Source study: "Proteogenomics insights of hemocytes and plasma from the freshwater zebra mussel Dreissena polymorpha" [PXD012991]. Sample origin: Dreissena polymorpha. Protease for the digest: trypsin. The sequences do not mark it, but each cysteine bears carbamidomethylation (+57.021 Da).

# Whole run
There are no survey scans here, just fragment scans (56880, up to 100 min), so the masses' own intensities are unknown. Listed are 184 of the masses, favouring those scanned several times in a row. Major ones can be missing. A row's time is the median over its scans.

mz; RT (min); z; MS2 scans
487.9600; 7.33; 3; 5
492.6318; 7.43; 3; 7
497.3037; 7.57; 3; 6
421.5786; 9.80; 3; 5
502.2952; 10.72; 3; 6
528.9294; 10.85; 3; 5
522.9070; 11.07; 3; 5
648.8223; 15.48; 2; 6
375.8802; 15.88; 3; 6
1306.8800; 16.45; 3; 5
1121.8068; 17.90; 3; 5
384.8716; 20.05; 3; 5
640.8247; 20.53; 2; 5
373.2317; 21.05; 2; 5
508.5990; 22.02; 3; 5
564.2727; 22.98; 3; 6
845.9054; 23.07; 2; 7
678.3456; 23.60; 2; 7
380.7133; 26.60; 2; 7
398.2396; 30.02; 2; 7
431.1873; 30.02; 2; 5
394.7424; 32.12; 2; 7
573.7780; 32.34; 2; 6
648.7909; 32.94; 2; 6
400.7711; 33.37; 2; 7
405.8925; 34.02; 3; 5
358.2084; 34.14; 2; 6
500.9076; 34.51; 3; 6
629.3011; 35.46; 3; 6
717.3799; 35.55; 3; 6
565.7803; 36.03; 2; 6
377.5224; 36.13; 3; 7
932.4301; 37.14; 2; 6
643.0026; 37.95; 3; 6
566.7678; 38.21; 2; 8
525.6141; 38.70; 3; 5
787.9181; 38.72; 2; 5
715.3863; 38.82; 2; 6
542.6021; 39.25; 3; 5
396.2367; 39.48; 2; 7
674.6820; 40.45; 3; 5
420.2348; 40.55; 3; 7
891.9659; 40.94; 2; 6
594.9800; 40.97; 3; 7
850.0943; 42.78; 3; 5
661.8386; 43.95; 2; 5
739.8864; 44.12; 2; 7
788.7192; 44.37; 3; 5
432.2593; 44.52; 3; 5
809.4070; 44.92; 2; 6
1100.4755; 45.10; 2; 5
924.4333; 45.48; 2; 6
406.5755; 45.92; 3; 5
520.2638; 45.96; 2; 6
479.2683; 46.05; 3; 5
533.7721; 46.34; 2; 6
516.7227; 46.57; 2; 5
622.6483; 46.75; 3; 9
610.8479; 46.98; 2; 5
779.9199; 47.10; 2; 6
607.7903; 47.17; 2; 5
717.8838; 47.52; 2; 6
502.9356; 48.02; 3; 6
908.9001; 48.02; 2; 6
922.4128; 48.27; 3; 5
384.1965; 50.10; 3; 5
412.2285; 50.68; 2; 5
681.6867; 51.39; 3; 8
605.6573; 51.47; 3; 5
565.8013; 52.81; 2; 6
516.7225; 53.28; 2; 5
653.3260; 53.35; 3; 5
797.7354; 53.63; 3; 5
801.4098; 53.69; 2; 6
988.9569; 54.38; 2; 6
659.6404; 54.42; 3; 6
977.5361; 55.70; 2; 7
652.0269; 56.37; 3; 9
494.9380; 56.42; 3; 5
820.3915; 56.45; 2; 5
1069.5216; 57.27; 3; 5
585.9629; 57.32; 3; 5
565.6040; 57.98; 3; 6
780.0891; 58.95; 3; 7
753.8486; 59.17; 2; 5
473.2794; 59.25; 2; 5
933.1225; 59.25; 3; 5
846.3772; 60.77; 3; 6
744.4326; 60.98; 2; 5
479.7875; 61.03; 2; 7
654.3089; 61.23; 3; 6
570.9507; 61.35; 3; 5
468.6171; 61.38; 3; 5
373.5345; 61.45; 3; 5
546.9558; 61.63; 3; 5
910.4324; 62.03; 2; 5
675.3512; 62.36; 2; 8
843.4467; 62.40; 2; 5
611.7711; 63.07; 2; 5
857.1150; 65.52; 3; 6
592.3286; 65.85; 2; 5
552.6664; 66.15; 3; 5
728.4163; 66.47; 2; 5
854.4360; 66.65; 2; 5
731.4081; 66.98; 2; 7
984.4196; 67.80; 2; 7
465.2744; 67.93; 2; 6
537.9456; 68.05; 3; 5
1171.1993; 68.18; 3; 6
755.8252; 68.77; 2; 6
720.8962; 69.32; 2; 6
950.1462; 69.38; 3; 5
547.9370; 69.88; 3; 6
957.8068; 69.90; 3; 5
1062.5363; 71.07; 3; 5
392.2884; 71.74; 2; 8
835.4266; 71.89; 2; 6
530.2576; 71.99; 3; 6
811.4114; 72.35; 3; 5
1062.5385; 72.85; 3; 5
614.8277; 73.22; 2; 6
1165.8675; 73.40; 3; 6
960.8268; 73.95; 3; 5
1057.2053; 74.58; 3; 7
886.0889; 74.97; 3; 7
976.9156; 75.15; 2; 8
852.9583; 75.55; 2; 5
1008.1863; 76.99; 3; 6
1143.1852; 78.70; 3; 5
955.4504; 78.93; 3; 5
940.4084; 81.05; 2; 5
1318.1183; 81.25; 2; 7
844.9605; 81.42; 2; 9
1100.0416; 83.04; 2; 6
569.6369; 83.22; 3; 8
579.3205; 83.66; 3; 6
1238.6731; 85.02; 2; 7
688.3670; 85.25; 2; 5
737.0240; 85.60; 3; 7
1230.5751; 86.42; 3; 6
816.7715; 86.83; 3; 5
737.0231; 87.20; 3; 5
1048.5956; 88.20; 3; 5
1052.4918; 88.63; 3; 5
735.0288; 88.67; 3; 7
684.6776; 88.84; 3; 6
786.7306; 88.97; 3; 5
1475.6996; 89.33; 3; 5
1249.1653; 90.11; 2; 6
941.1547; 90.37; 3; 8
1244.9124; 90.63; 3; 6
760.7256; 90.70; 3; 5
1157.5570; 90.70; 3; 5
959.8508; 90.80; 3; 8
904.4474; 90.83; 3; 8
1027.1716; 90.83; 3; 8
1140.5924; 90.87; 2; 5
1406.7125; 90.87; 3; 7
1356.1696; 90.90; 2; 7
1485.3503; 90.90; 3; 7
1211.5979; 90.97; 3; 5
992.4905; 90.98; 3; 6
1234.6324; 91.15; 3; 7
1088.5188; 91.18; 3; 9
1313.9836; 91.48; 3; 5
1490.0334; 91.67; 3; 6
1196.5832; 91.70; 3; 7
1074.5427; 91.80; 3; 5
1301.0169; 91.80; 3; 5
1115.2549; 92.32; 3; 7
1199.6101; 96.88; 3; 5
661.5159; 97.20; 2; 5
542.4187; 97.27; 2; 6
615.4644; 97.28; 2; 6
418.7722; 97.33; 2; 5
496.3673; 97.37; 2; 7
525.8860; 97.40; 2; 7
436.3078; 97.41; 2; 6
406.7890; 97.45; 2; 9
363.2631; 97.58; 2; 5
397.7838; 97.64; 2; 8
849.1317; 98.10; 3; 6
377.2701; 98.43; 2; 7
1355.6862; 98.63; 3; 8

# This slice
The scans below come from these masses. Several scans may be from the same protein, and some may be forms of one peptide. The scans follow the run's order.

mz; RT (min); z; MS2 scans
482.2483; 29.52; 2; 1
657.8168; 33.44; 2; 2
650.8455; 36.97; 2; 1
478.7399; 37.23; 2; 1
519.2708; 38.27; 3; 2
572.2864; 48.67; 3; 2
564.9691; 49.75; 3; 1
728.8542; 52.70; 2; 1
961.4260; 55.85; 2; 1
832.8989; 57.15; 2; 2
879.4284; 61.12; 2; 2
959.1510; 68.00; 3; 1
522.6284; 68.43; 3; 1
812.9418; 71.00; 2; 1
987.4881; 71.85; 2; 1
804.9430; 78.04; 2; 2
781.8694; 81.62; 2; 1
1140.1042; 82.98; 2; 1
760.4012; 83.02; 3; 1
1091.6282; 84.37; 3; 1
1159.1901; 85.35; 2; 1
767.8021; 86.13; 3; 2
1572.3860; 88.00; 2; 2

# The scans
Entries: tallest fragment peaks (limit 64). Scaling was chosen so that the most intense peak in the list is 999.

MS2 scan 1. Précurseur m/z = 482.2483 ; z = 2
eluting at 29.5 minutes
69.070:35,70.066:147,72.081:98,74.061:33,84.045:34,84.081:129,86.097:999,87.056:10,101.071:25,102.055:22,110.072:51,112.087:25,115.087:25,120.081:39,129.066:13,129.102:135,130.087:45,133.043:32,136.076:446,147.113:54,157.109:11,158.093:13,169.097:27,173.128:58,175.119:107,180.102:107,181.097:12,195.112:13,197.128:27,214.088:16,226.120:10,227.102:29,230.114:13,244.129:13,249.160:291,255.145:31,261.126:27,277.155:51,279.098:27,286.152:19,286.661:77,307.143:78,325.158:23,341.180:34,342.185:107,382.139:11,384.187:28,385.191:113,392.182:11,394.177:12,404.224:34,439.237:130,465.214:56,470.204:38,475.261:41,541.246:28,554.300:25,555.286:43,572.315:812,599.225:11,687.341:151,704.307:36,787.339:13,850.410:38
Peak labels: {"immonium P": 70.066, "immonium T": 74.061, "immonium Q-NH3": 84.045, "immonium L/I": 86.097, "immonium Q": 101.071, "immonium R-NH3": 112.087, "immonium Y": 136.076, "y1-H2O": 157.109, "y1-NH3": 158.093, "int. PA": 169.097, "y1": 175.119, "int. TQ": 230.114, "a2": 249.160, "b2": 277.155, "int. YD": 279.098, "y2-NH3": 286.152, "y5^2": 286.661, "b3": 392.182, "y3": 404.224, "y4": 475.261, "y5-H2O": 554.300, "y5-NH3": 555.286, "y5": 572.315, "y6": 687.341, "y7": 850.410}
Putative peptide: IYDPATQR
How sure: 0.99

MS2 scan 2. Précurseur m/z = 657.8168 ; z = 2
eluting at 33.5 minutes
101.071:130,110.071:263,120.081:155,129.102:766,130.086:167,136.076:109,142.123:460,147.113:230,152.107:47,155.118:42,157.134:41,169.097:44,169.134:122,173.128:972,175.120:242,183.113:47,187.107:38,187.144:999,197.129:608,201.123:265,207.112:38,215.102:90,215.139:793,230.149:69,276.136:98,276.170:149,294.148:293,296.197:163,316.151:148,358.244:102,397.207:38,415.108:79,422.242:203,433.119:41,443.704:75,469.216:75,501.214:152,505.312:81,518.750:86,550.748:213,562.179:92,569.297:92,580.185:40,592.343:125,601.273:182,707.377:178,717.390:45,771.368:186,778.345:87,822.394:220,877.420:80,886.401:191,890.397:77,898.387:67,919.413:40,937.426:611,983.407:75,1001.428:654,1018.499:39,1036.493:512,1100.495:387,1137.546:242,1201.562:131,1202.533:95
Peak labels: {"immonium F": 120.081, "y1-H2O": 129.102, "y1-NH3": 130.086, "y1": 147.113, "int. TV-CO": 173.128, "int. TV-H2O": 183.113, "int. VD-CO": 187.107, "a2": 187.144, "b2-H2O": 197.129, "int. TV": 201.123, "int. VD": 215.102, "b2": 215.139, "y2-CH4SO": 230.149, "y2-H2O": 276.136, "int. FK": 276.170, "y2": 294.148, "b3-H2O": 296.197, "int. TVD": 316.151, "y3-CH4SO": 358.244, "y3": 422.242, "int. DDDS": 433.119, "y7^2": 443.704, "y8-CH4SO^2": 469.216, "y8^2": 501.214, "y4-CH4SO": 505.312, "y9-CH4SO^2": 518.750, "y9^2": 550.748, "y5-CH4SO": 592.343, "y10^2": 601.273, "y6": 771.368, "y7-CH4SO": 822.394, "y7": 886.401, "y8-CH4SO": 937.426, "y8-H2O": 983.407, "y8": 1001.428, "y9-CH4SO": 1036.493, "y9": 1100.495, "y10-CH4SO": 1137.546}
Putative peptide: ITVDDDSFKM(+15.99)K
How sure: 0.99

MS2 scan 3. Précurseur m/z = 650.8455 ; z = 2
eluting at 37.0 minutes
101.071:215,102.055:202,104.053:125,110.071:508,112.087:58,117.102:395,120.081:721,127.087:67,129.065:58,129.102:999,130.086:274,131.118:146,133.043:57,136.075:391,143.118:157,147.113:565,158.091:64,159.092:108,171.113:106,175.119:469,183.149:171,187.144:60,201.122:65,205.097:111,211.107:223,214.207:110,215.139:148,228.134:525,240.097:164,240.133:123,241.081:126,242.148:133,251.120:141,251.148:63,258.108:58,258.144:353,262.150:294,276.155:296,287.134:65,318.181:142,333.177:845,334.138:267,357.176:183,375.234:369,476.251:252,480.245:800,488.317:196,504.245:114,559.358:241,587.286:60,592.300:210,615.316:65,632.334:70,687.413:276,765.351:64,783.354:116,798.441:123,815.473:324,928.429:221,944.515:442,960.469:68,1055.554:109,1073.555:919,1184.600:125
Peak labels: {"immonium Q": 101.071, "immonium E": 102.055, "immonium R-NH3": 112.087, "y1-NH3": 158.091, "y1": 175.119, "b2-NH3": 211.107, "b2": 228.134, "y2": 262.150, "b3": 357.176, "y3": 375.234, "y4": 488.317, "y5": 559.358, "y10-H2O^2": 592.300, "y6": 687.413, "y7-NH3": 798.441, "y7": 815.473, "y8": 944.515, "y9-H2O": 1055.554, "y9": 1073.555}
Putative peptide: VQEEQQALLSR
How sure: 0.99

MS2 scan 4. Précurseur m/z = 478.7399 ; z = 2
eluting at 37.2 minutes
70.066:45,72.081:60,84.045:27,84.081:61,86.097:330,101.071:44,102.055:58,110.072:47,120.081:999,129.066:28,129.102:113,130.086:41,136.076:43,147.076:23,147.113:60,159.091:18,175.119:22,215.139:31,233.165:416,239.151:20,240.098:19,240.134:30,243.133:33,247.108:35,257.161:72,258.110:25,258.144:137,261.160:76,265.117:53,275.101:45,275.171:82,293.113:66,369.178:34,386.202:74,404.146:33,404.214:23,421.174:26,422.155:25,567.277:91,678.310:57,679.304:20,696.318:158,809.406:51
Peak labels: {"immonium E-H2O": 84.045, "immonium K-NH3": 84.081, "immonium L/I": 86.097, "immonium Q": 101.071, "immonium E": 102.055, "immonium F": 120.081, "y1-H2O": 129.102, "y1-NH3": 130.086, "immonium Y": 136.076, "y1": 147.113, "int. LE-CO": 215.139, "a2": 233.165, "int. EQ-H2O": 240.098, "int. LE": 243.133, "y2-H2O": 257.161, "int. EQ": 258.110, "y2-NH3": 258.144, "b2": 261.160, "int. EY-CO": 265.117, "int. EY-H2O": 275.101, "y2": 275.171, "int. EY": 293.113, "y3-H2O": 386.202, "int. EYE-H2O": 404.146, "y3": 404.214, "int. YEQ": 421.174, "int. EYE": 422.155, "y4": 567.277, "y5-H2O": 678.310, "y5": 696.318, "y6": 809.406}
Putative peptide: FLEYEQK
How sure: 0.99

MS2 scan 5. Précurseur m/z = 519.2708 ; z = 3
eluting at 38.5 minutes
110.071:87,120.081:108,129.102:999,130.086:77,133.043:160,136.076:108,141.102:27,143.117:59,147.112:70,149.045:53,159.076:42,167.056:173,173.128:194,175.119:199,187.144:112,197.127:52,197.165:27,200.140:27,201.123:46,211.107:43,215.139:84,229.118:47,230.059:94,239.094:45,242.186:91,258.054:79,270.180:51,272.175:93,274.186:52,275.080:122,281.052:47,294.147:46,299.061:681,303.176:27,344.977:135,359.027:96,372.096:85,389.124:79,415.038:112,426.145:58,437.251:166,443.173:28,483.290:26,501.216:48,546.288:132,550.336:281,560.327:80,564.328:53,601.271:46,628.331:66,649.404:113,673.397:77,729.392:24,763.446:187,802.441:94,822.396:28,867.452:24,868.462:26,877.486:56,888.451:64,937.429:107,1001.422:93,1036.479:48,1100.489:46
Relative to scan 2, the neutral mass is about 241.17 Da heavier. Shared peaks include that scan's y1, y2, y8, y8^2, y9 and y10^2.
Peak labels: {"immonium F": 120.081, "y1-H2O": 129.102, "y1-NH3": 130.086, "y1": 147.112, "b2": 242.186, "y2": 294.147, "y8^2": 501.216, "y10^2": 601.271, "y7-CH4SO": 822.396, "y8-CH4SO": 937.429, "y8": 1001.422, "y9": 1100.489}
Putative peptide: IKITVDDDSFKM(+15.99)K
How sure: 0.90

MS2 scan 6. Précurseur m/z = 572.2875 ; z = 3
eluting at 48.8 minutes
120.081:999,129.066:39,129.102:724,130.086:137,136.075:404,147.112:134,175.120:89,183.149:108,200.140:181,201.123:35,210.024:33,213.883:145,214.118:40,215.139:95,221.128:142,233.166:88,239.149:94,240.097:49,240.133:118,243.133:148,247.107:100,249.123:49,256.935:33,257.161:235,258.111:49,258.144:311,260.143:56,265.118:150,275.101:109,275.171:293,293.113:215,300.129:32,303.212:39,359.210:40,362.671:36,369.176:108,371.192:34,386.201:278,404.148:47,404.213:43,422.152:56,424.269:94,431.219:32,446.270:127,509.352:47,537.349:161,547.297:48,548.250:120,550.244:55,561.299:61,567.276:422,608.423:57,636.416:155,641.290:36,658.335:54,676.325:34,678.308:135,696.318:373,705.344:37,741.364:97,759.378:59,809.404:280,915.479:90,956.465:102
Compared with scan 4, the neutral mass is about 758.38 Da heavier. The peaks in common include scan 4's y1, y2, y3, y4, y5 and y6.
Peak labels: {"immonium F": 120.081, "y1-H2O": 129.102, "y1-NH3": 130.086, "immonium Y": 136.075, "y1": 147.112, "int. VN": 214.118, "int. LE-CO": 215.139, "int. TF-CO": 221.128, "int. LE": 243.133, "int. TF": 249.123, "y2-H2O": 257.161, "y2-NH3": 258.144, "b2": 260.143, "int. EY-CO": 265.118, "int. EY-H2O": 275.101, "y2": 275.171, "int. EY": 293.113, "int. NGQ": 300.129, "b3": 359.210, "b7-H2O^2": 371.192, "y3-H2O": 386.201, "y3": 404.213, "int. EYE": 422.152, "y4-NH3": 550.244, "y4": 567.276, "b6": 658.335, "y5-H2O": 678.308, "y5": 696.318, "b7-H2O": 741.364, "b7": 759.378, "y6": 809.404, "y7": 956.465}
Putative peptide: MKVNGQTFLEYEQK
How sure: 0.99

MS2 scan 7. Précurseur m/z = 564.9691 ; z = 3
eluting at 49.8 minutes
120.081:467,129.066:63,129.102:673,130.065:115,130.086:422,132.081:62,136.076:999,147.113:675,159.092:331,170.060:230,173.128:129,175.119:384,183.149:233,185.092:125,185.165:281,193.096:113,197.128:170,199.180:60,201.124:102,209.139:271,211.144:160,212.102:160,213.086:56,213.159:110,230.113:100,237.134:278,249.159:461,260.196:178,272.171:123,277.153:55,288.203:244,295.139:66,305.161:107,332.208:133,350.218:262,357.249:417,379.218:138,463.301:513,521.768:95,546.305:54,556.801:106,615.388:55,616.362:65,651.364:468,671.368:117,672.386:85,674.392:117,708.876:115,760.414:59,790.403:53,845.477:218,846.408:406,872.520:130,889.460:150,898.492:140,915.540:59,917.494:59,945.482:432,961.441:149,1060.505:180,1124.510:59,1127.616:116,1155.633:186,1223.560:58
Peak labels: {"y1-H2O": 129.102, "y1-NH3": 130.086, "immonium Y": 136.076, "y1": 147.113, "a2": 249.159, "y2": 260.196, "b2": 277.153, "y3": 357.249, "y11^2": 651.364, "y12^2": 708.876, "y13^2": 790.403, "b8": 945.482}
Putative peptide: IYDPATQRYEVPIK
How sure: 0.99

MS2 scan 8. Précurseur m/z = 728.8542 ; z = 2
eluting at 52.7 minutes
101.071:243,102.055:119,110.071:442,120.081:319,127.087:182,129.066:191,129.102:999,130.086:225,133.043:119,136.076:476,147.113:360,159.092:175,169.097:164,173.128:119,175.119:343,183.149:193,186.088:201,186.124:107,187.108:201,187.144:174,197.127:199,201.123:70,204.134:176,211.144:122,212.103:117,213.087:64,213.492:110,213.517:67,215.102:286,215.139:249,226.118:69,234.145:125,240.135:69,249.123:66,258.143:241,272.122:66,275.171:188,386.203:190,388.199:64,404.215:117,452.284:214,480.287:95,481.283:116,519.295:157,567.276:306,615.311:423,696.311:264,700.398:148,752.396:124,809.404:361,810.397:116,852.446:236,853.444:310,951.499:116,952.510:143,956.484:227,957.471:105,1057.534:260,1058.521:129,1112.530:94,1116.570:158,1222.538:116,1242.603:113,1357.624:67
Relative to scan 6, this peptide measures about 258.15 Da lighter. Recurring here: that scan's y1, y2, y3, y4, y5, y6 and y7.
Peak labels: {"immonium Q": 101.071, "immonium E": 102.055, "immonium F": 120.081, "y1-H2O": 129.102, "y1-NH3": 130.086, "immonium Y": 136.076, "y1": 147.113, "a2": 187.108, "b2": 215.102, "y2-NH3": 258.143, "b3": 272.122, "y2": 275.171, "y3-H2O": 386.203, "y3": 404.215, "y4": 567.276, "y5": 696.311, "y6": 809.404, "y7": 956.484, "y8": 1057.534, "y10": 1242.603, "y11": 1357.624}
Putative peptide: VN(+0.98)GQTFLEYEQK
How sure: 0.99

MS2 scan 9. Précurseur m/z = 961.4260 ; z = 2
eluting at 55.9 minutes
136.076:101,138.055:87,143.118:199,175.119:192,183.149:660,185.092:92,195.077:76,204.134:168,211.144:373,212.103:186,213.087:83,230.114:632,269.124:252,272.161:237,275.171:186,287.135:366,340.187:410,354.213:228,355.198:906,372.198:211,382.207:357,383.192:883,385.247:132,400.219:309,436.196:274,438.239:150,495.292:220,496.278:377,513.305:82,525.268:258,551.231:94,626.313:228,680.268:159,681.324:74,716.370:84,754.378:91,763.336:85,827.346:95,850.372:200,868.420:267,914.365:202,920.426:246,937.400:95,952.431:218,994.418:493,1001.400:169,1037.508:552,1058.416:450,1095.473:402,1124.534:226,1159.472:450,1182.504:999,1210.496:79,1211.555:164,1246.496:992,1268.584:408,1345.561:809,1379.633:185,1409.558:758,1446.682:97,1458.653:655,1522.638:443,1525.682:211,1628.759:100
Peak labels: none
Putative peptide: no peptide assigned

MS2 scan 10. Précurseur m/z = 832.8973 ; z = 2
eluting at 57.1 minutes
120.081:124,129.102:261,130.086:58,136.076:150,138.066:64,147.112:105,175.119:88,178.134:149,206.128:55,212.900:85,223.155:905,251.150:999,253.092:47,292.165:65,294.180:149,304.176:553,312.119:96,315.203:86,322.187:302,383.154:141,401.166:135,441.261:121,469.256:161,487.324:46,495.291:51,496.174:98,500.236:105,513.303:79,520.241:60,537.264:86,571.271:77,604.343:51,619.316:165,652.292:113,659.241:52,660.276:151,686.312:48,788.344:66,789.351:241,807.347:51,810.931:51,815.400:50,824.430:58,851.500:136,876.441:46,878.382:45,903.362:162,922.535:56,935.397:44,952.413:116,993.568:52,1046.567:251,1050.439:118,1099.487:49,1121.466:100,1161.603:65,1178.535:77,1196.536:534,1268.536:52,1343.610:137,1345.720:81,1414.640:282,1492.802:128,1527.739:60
Peak labels: {"immonium F": 120.081, "y1-H2O": 129.102, "y1-NH3": 130.086, "immonium Y": 136.076, "y1": 147.112, "a2": 223.155, "b2": 251.150, "int. HD": 253.092, "y2": 294.180, "b3-H2O": 304.176, "b3": 322.187, "a4": 441.261, "b4": 469.256, "int. HDQD": 496.174, "y4-NH3": 520.241, "y4": 537.264, "y5": 652.292, "int. PFYHD": 660.276, "b11^2": 686.312, "y6": 789.351, "b7": 876.441, "y7-NH3": 935.397, "y7": 952.413, "y8": 1099.487, "y9-H2O": 1178.535, "y9": 1196.536, "y10": 1343.610, "y11": 1414.640, "y12": 1527.739}
Putative peptide: HLAFPFYHDQDFK
How sure: 0.99

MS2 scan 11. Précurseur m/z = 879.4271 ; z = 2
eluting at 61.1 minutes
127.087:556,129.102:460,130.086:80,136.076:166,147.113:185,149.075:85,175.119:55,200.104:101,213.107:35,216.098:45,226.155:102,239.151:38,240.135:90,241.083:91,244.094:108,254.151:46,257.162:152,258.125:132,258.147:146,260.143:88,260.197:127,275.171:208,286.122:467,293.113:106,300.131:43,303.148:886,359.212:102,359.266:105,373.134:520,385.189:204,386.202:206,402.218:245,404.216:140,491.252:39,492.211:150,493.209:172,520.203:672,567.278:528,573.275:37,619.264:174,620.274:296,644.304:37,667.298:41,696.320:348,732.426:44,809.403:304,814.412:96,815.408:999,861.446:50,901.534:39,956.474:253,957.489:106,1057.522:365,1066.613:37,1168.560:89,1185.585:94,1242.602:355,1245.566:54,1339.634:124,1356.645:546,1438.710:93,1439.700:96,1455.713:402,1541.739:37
Against scan 6, the neutral mass is about 43.00 Da heavier. Recurring here: that scan's y1, y2, y3, y4, y5, y6 and y7. Moved by the same mass: that scan's b2 to 303.148, b3 to 402.218.
Peak labels: {"y1-H2O": 129.102, "y1-NH3": 130.086, "immonium Y": 136.076, "y1": 147.113, "y2-H2O": 257.162, "y2-NH3": 258.147, "y2": 275.171, "b2-NH3": 286.122, "int. EY": 293.113, "int. NGQ": 300.131, "b2": 303.148, "b3-NH3": 385.189, "y3-H2O": 386.202, "b3": 402.218, "y3": 404.216, "int. TFLE": 491.252, "y4": 567.278, "y5": 696.320, "y6": 809.403, "y7": 956.474, "y8": 1057.522, "y9-NH3": 1168.560, "y9": 1185.585, "y10": 1242.602, "y11": 1356.645, "y12": 1455.713}
Putative peptide: MK(+43.01)VNGQTFLEYEQK
How sure: 0.90

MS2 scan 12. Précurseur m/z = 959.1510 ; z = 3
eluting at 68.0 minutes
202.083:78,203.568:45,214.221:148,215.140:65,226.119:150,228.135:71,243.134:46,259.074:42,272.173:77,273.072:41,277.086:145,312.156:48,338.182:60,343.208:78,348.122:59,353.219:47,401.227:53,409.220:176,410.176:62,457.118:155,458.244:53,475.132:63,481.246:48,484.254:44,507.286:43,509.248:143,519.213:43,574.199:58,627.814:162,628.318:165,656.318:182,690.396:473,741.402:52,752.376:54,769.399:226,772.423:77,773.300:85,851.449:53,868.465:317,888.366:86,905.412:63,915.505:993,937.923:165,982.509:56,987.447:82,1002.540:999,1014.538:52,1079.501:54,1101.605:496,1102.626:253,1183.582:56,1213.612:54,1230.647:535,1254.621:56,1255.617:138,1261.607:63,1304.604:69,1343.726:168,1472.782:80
Peak labels: {"int. NS": 202.083, "int. EI-CO": 215.140, "int. PQ": 226.119, "int. EI": 243.134, "int. M(+15.99)E-H2O": 259.074, "int. M(+15.99)E": 277.086, "y2": 338.182, "int. AM(+15.99)E": 348.122, "int. PALA": 353.219, "y3": 409.220, "b4": 410.176, "b5": 509.248, "int. M(+15.99)EIE": 519.213, "b12^2": 627.814, "a6": 628.318, "b6": 656.318, "y6": 690.396, "a7": 741.402, "b7-NH3": 752.376, "b7": 769.399, "b8-NH3": 851.449, "b8": 868.465, "y8": 915.505, "b9": 982.509, "y9": 1002.540, "y10": 1101.605, "b11": 1183.582, "y11-NH3": 1213.612, "y11": 1230.647, "b12": 1254.621, "b12 isotope": 1255.617, "y12": 1343.726, "y13": 1472.782}
Putative peptide: NTHGVFLVNSNAM(+15.99)EIEVSPQPALAYR at M+2
How sure: 0.99

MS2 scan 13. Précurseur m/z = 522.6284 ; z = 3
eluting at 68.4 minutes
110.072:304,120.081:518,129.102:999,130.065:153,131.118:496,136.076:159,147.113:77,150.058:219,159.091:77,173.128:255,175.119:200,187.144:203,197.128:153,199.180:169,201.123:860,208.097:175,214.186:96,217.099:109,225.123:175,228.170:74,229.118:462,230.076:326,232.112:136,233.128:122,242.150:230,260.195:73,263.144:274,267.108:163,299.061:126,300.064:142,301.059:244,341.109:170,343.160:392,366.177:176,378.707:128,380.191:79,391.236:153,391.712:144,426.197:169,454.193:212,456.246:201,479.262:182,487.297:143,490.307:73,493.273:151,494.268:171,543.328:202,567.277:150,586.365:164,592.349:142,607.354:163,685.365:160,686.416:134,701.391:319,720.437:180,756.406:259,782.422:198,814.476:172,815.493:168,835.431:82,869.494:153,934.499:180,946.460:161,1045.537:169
Peak labels: {"immonium H": 110.072, "y1": 150.058, "b2-NH3": 225.123, "b2": 242.150, "y2": 263.144, "y6^2": 378.707, "y3": 391.236, "b4-NH3": 454.193, "y4": 490.307, "b5-NH3": 567.277, "y6": 756.406, "y7": 869.494}
Putative peptide: IQNDILIHEVKLM
How sure: 0.99

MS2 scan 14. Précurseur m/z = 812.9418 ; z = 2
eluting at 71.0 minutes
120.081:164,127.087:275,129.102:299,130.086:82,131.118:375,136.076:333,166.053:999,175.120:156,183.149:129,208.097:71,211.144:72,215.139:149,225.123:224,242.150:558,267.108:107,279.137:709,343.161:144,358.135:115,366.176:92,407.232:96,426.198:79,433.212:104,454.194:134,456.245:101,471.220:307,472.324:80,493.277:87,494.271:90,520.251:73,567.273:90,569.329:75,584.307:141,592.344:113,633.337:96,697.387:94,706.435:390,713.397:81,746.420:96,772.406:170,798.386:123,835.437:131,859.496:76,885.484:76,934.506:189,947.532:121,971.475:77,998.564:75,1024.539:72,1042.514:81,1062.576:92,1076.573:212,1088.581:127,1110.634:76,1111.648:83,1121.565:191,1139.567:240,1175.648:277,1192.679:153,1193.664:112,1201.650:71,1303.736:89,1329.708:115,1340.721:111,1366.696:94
Peak labels: {"y1": 166.053, "y2-CH4SO": 215.139, "b2-NH3": 225.123, "b2": 242.150, "int. HE": 267.108, "y2": 279.137, "int. NDI": 343.161, "int. QND": 358.135, "int. HEV": 366.176, "y3-NH3": 433.212, "b4-NH3": 454.194, "int. NDIL": 456.245, "b4": 471.220, "int. LIHE": 493.277, "b5-NH3": 567.273, "b5": 584.307, "b6": 697.387, "y6-NH3": 798.386, "b8": 947.532, "b9": 1076.573, "b10": 1175.648, "b11-NH3": 1329.708, "y11-NH3": 1366.696}
Putative peptide: IQNDILIHEVK(+43.01)LM(+15.99)
How sure: 0.90

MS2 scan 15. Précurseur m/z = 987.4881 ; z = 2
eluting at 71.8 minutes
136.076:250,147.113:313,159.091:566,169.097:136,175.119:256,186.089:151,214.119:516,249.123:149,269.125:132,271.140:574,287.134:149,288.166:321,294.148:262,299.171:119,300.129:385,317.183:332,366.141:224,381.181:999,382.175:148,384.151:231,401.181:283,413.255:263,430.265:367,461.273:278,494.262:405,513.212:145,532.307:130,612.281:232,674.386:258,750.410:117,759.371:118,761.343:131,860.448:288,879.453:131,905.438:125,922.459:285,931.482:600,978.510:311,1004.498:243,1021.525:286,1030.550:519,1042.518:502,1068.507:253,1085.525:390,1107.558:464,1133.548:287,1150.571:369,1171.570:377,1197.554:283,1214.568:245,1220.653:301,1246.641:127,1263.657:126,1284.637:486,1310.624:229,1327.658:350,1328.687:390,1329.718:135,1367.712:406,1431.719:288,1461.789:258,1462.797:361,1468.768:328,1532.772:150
Peak labels: none
Putative peptide: no confident match

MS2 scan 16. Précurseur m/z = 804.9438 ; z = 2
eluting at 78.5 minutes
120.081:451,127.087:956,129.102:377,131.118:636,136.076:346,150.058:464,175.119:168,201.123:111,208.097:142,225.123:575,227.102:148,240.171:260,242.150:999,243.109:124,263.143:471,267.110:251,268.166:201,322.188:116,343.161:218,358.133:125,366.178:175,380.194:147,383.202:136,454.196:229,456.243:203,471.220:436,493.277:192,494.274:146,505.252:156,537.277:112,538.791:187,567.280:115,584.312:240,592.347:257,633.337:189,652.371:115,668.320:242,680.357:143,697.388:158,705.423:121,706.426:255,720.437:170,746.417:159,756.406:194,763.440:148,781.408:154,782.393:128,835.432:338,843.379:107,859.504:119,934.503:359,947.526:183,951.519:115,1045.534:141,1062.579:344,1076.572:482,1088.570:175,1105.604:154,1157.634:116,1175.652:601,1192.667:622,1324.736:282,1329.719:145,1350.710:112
Against scan 14, this peptide measures about 16.00 Da lighter. The peaks in common include scan 14's b2, b4, b6, b8, b9 and b10. Moved by the same mass: that scan's y1 to 150.058, y2 to 263.143.
Peak labels: {"y1": 150.058, "b2-NH3": 225.123, "b2": 242.150, "y2": 263.143, "int. NDI": 343.161, "int. QND": 358.133, "int. HEV": 366.178, "int. IHE": 380.194, "b4-NH3": 454.196, "int. NDIL": 456.243, "b4": 471.220, "int. LIHE": 493.277, "int. HEVK(+43.01)": 537.277, "b9^2": 538.791, "b5-NH3": 567.280, "b6-NH3": 680.357, "b6": 697.388, "y6-H2O": 781.408, "y6-NH3": 782.393, "b8": 947.526, "b9": 1076.572, "b10-H2O": 1157.634, "b10": 1175.652, "b11-NH3": 1329.719, "y11-NH3": 1350.710}
Putative peptide: IQNDILIHEVK(+43.01)LM
How sure: 0.90

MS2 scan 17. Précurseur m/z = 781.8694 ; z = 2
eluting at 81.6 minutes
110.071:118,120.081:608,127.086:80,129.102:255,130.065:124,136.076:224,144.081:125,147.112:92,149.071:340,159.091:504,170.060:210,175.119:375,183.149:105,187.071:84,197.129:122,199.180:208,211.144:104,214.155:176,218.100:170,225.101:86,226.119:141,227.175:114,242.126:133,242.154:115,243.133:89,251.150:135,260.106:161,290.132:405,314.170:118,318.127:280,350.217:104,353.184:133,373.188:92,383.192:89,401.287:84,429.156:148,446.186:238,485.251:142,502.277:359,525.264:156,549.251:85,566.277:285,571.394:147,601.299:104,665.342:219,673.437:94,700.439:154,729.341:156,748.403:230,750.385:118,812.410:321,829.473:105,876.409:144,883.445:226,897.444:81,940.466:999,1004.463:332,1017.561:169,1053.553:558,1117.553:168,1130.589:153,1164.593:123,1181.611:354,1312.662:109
Peak labels: {"immonium F": 120.081, "immonium Y": 136.076, "immonium W": 159.091, "y1": 175.119, "a2": 290.132, "b2": 318.127, "b3-NH3": 429.156, "b3": 446.186, "y4-CH4SO": 502.277, "y4-NH3": 549.251, "y4": 566.277, "y5-CH4SO": 665.342, "y5": 729.341, "y6-CH4SO": 812.410, "y6": 876.409, "y7-CH4SO": 883.445, "y8-CH4SO": 940.466, "y8": 1004.463, "y9-CH4SO": 1053.553, "y9": 1117.553, "y10-CH4SO": 1181.611}
Putative peptide: WMQLGAFYPFM(+15.99)R
How sure: 0.99

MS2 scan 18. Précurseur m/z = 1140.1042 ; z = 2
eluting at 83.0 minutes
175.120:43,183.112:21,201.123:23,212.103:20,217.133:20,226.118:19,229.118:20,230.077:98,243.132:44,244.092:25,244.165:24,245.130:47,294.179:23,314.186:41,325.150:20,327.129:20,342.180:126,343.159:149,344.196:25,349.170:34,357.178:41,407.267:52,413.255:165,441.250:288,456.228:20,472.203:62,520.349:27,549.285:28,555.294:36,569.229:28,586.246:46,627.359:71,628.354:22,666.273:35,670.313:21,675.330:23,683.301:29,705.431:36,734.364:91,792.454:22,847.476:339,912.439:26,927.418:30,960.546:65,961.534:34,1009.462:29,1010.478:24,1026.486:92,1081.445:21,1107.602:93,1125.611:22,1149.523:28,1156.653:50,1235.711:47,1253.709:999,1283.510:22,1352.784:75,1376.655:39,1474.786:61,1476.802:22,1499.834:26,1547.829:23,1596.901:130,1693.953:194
Peak labels: {"int. SL-H2O": 183.112, "int. SL": 201.123, "int. NP": 212.103, "int. PF-CO": 217.133, "int. DL": 229.118, "b2": 230.077, "int. LE": 243.132, "int. EN": 244.092, "int. PF": 245.130, "int. VPP": 294.179, "b3-H2O": 325.150, "int. PPF": 342.180, "b3": 343.159, "int. PFV": 344.196, "y3": 349.170, "int. LEN": 357.178, "int. PPVI": 407.267, "int. PPFV": 441.250, "b4": 472.203, "int. PPVIL": 520.349, "y5": 549.285, "b5-NH3": 569.229, "b5": 586.246, "y12^2": 627.359, "b6-NH3": 666.273, "b6": 683.301, "y7": 734.364, "y16^2": 847.476, "b8": 927.418, "y9": 960.546, "b9-NH3": 1009.462, "b9": 1026.486, "y11": 1156.653, "y12-H2O": 1235.711, "y12": 1253.709, "y13": 1352.784, "y14": 1499.834, "y15": 1596.901, "y16": 1693.953}
Putative peptide: NDLENPPFVPPVILGQSLSDK
How sure: 0.99

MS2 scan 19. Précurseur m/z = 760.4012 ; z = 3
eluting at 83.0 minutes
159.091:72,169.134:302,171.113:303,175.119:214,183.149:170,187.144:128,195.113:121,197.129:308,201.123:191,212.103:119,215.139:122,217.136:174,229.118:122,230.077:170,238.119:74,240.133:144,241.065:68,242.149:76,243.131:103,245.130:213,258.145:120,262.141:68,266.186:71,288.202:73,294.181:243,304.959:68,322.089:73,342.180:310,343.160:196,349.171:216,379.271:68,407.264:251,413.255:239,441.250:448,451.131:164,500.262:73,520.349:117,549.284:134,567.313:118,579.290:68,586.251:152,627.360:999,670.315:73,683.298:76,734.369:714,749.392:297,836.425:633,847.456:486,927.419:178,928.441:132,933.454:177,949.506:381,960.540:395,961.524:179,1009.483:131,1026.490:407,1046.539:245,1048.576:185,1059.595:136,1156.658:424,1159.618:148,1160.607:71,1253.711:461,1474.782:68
The same neutral mass as scan 18, in a different charge state and at about the same time. The peaks in common include that scan's b9, y3, y5, y7, y9, y11, y12 and y12^2.
Peak labels: {"b2": 230.077, "y2": 262.141, "int. VPP": 294.181, "int. PPF": 342.180, "b3": 343.160, "y3": 349.171, "int. PPVI": 407.264, "int. PPFV": 441.250, "int. PPVIL": 520.349, "y5": 549.284, "b5": 586.251, "y12^2": 627.360, "b6": 683.298, "y7": 734.369, "y8": 847.456, "b8": 927.419, "y9": 960.540, "b9": 1026.490, "y10": 1059.595, "y11": 1156.658, "y12": 1253.711}
Putative peptide: NDLENPPFVPPVILGQSLSDK
How sure: 0.99

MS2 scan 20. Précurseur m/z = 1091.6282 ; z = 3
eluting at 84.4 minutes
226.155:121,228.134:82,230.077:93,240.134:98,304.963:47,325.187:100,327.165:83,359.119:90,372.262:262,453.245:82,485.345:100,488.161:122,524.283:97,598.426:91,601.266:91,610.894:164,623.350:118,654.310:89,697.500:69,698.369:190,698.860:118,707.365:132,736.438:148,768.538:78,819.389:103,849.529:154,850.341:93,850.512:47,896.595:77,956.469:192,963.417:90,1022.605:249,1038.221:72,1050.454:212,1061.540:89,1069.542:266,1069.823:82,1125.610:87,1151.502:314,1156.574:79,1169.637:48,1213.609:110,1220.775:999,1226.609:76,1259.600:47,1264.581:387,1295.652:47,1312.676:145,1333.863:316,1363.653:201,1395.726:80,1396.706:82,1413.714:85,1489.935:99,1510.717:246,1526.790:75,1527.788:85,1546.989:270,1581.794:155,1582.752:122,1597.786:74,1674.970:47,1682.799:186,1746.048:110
Peak labels: {"int. PK": 226.155, "int. LN": 228.134, "b2": 230.077, "int. LPN": 325.187, "b3": 359.119, "y3": 372.262, "int. PNIQ": 453.245, "y4": 485.345, "b4": 488.161, "int. PNIQA": 524.283, "y5": 598.426, "y11^2": 610.894, "int. PNIQAV": 623.350, "y6": 697.500, "b13-H2O^2": 698.369, "b13-NH3^2": 698.860, "b13^2": 707.365, "y7": 768.538, "y8": 896.595, "b8": 956.469, "b9": 1069.542, "b10": 1156.574, "b11": 1213.609, "y11": 1220.775, "b12-NH3": 1295.652, "b12": 1312.676, "y12": 1333.863, "b13-H2O": 1395.726, "b13-NH3": 1396.706, "b13": 1413.714, "y14": 1489.935, "b14": 1526.790, "b14 isotope": 1527.788, "y15": 1546.989, "y17": 1746.048}
Putative peptide: NDEELNKLLSGVTIAQGGVLPNIQAVLLPKK at M+1
How sure: 0.90

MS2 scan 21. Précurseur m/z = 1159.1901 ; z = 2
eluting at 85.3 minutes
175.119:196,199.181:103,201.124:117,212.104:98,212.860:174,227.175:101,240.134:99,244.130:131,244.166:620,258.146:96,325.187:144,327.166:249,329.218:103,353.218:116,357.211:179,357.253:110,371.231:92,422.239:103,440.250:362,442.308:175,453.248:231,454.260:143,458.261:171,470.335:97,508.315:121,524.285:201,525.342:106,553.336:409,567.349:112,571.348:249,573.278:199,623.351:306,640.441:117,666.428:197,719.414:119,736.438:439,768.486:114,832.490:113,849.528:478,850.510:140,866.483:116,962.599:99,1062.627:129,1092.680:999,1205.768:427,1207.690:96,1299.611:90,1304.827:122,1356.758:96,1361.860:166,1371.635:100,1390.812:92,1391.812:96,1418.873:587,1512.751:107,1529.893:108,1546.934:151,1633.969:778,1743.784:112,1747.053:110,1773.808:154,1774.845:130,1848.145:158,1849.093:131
Peak labels: {"a2": 199.181, "int. LS": 201.124, "int. PN": 212.104, "b2": 227.175, "int. LSG-H2O": 240.134, "int. SGV": 244.130, "y2": 244.166, "int. LSG": 258.146, "int. LPN": 325.187, "b4-H2O": 353.218, "int. LSGV": 357.211, "y3": 357.253, "b4": 371.231, "int. PNIQ": 453.248, "y4": 470.335, "int. PNIQA": 524.285, "b6-H2O": 553.336, "b6": 571.348, "int. PNIQAV": 623.351, "y6": 640.441, "b7-H2O": 666.428, "y10": 1092.680, "y11": 1205.768, "y12": 1304.827, "y13": 1361.860, "y14": 1418.873, "y15-NH3": 1529.893, "y15": 1546.934, "y16": 1633.969, "y17": 1747.053}
Putative peptide: LLSGVTISQGGVLPNIQAVLLPK
How sure: 0.90

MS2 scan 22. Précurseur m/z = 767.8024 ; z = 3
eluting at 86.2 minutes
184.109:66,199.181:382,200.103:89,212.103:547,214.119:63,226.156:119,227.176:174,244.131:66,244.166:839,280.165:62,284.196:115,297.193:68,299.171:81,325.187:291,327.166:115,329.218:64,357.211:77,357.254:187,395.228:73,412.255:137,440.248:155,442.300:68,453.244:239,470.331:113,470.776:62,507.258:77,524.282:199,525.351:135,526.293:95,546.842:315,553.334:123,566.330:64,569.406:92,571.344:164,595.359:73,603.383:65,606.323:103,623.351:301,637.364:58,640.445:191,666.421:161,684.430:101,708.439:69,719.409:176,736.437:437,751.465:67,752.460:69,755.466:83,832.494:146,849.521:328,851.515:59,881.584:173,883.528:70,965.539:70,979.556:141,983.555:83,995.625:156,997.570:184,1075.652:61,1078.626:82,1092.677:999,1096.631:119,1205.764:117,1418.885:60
Peak labels: {"int. PN-CO": 184.109, "a2": 199.181, "int. AQ": 200.103, "int. PN": 212.103, "int. GGV": 214.119, "y2-H2O": 226.156, "b2": 227.176, "int. SGV": 244.131, "y2": 244.166, "int. AVL": 284.196, "int. QAV": 299.171, "int. LPN": 325.187, "int. LSGV": 357.211, "y3": 357.254, "int. IQAV": 412.255, "int. PNIQ": 453.244, "y4": 470.331, "int. PNIQA": 524.282, "y10^2": 546.842, "b6-H2O": 553.334, "y5": 569.406, "b6": 571.344, "y11^2": 603.383, "int. PNIQAV": 623.351, "y6": 640.445, "b7-H2O": 666.421, "b7": 684.430, "y7-NH3": 751.465, "b8": 755.466, "y8": 881.584, "b9": 883.528, "b11-H2O": 979.556, "y9": 995.625, "b11": 997.570, "y10-NH3": 1075.652, "b12-H2O": 1078.626, "y10": 1092.677, "b12": 1096.631, "y11": 1205.764, "y14": 1418.885}
Putative peptide: LLSGVTIAQGGVLPNIQAVLLPK
How sure: 0.99

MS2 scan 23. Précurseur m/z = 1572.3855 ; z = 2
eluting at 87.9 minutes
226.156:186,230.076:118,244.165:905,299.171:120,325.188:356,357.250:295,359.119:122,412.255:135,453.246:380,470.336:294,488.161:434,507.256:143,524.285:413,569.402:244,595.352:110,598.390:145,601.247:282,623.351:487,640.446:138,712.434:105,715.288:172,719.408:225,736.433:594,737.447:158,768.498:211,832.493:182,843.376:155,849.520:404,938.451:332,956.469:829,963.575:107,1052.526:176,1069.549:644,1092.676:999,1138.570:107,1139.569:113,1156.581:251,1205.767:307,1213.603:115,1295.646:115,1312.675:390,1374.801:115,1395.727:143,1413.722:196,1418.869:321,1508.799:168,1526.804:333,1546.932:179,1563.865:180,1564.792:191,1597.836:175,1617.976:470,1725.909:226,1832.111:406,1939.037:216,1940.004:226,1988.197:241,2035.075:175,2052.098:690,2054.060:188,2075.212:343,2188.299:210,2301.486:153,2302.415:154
Relative to scan 22, the neutral mass is about 842.37 Da heavier. Recurring here: scan 22's y2, y3, y4, y5, y6, y10, y11 and y14. Shifted by that mass: that scan's b2 to 1069.549 (b9 here), b6 to 1413.722 (b13 here), b7 to 1526.804 (b14 here), b8 to 1597.836 (b15 here), b9 to 1725.909 (b16 here).
Peak labels: {"y2-H2O": 226.156, "b2": 230.076, "y2": 244.165, "int. QAV": 299.171, "int. LPN": 325.188, "y3": 357.250, "b3": 359.119, "int. IQAV": 412.255, "int. PNIQ": 453.246, "y4": 470.336, "b4": 488.161, "int. PNIQA": 524.285, "y5": 569.402, "b5": 601.247, "int. PNIQAV": 623.351, "y6": 640.446, "b6": 715.288, "y7": 768.498, "b7": 843.376, "b8-H2O": 938.451, "b8": 956.469, "b9-NH3": 1052.526, "b9": 1069.549, "y10": 1092.676, "b10-H2O": 1138.570, "b10-NH3": 1139.569, "b10": 1156.581, "y11": 1205.767, "b11": 1213.603, "b12-NH3": 1295.646, "b12": 1312.675, "b13-H2O": 1395.727, "b13": 1413.722, "y14": 1418.869, "b14-H2O": 1508.799, "b14": 1526.804, "y15": 1546.932, "precursor-NH3^2": 1563.865, "b15": 1597.836, "y16": 1617.976, "b16": 1725.909, "y18": 1832.111, "b19": 1939.037, "y20": 1988.197, "b20-NH3": 2035.075, "b20": 2052.098, "y21": 2075.212, "y22": 2188.299}
Putative peptide: NDEELNKLLSGVTIAQGGVLPNIQAVLLPK
How sure: 0.99

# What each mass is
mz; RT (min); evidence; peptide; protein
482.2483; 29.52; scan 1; IYDPATQR; P-type domain-containing protein (A0A9D4LRZ4)
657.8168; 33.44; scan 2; ITVDDDSFKM(+15.99)K; Galectin (A0A9D4KST6)
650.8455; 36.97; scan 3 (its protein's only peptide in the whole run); VQEEQQALLSR; Calponin-homology (CH) domain-containing protein (A0A9D4GAK7) (rests on one peptide)
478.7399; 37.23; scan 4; FLEYEQK; Galectin (A0A9D4KST6)
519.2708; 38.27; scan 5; IKITVDDDSFKM(+15.99)K; Galectin (A0A9D4KST6)
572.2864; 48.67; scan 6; MKVNGQTFLEYEQK; Galectin (A0A9D4KST6)
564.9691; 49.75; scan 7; IYDPATQRYEVPIK; P-type domain-containing protein (A0A9D4LRZ4)
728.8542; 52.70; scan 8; VN(+0.98)GQTFLEYEQK; Galectin (A0A9D4KST6)
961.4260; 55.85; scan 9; unknown; -
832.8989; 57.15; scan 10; HLAFPFYHDQDFK; Galectin (A0A9D4KST6)
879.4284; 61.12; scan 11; MK(+43.01)VNGQTFLEYEQK; Galectin (A0A9D4KST6)
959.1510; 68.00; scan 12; NTHGVFLVNSNAM(+15.99)EIEVSPQPALAYR at M+2; P-type domain-containing protein (A0A9D4LRZ4)
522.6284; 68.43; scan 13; IQNDILIHEVKLM; Galectin (A0A9D4KST6)
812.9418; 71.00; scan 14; IQNDILIHEVK(+43.01)LM(+15.99); Galectin (A0A9D4KST6)
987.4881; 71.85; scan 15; unknown; -
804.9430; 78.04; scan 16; IQNDILIHEVK(+43.01)LM; Galectin (A0A9D4KST6)
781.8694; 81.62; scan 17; WMQLGAFYPFM(+15.99)R; P-type domain-containing protein (A0A9D4LRZ4)
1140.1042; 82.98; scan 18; NDLENPPFVPPVILGQSLSDK; P-type domain-containing protein (A0A9D4LRZ4)
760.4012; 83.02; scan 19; NDLENPPFVPPVILGQSLSDK; P-type domain-containing protein (A0A9D4LRZ4)
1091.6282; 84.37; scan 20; NDEELNKLLSGVTIAQGGVLPNIQAVLLPKK at M+1; Histone H2A (A0A9D4NJW2)
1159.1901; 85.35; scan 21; LLSGVTISQGGVLPNIQAVLLPK; a variant or close relative of Histone H2A (A0A9D4NJW2)
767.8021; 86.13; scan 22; LLSGVTIAQGGVLPNIQAVLLPK; Histone H2A (A0A9D4NJW2)
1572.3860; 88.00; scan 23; NDEELNKLLSGVTIAQGGVLPNIQAVLLPK; Histone H2A (A0A9D4NJW2)

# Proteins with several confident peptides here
- Scans 1, 7, 12, 17, 18 and 19: 5 peptides of P-type domain-containing protein (DPMN_025947, A0A9D4LRZ4). These scans cover residues 194-207, 319-344, 551-571 and 677-688 of its 954 residues.
- Scans 2, 4, 5, 6, 8, 10, 11, 13, 14 and 16: 7 peptides of Galectin (DPMN_087444, A0A9D4KST6). These scans cover residues 86-123 and 134-146 of its 146 residues.
- Scans 20, 21, 22 and 23: 4 peptides of Histone H2A (DPMN_003382, A0A9D4NJW2) or of its close relatives.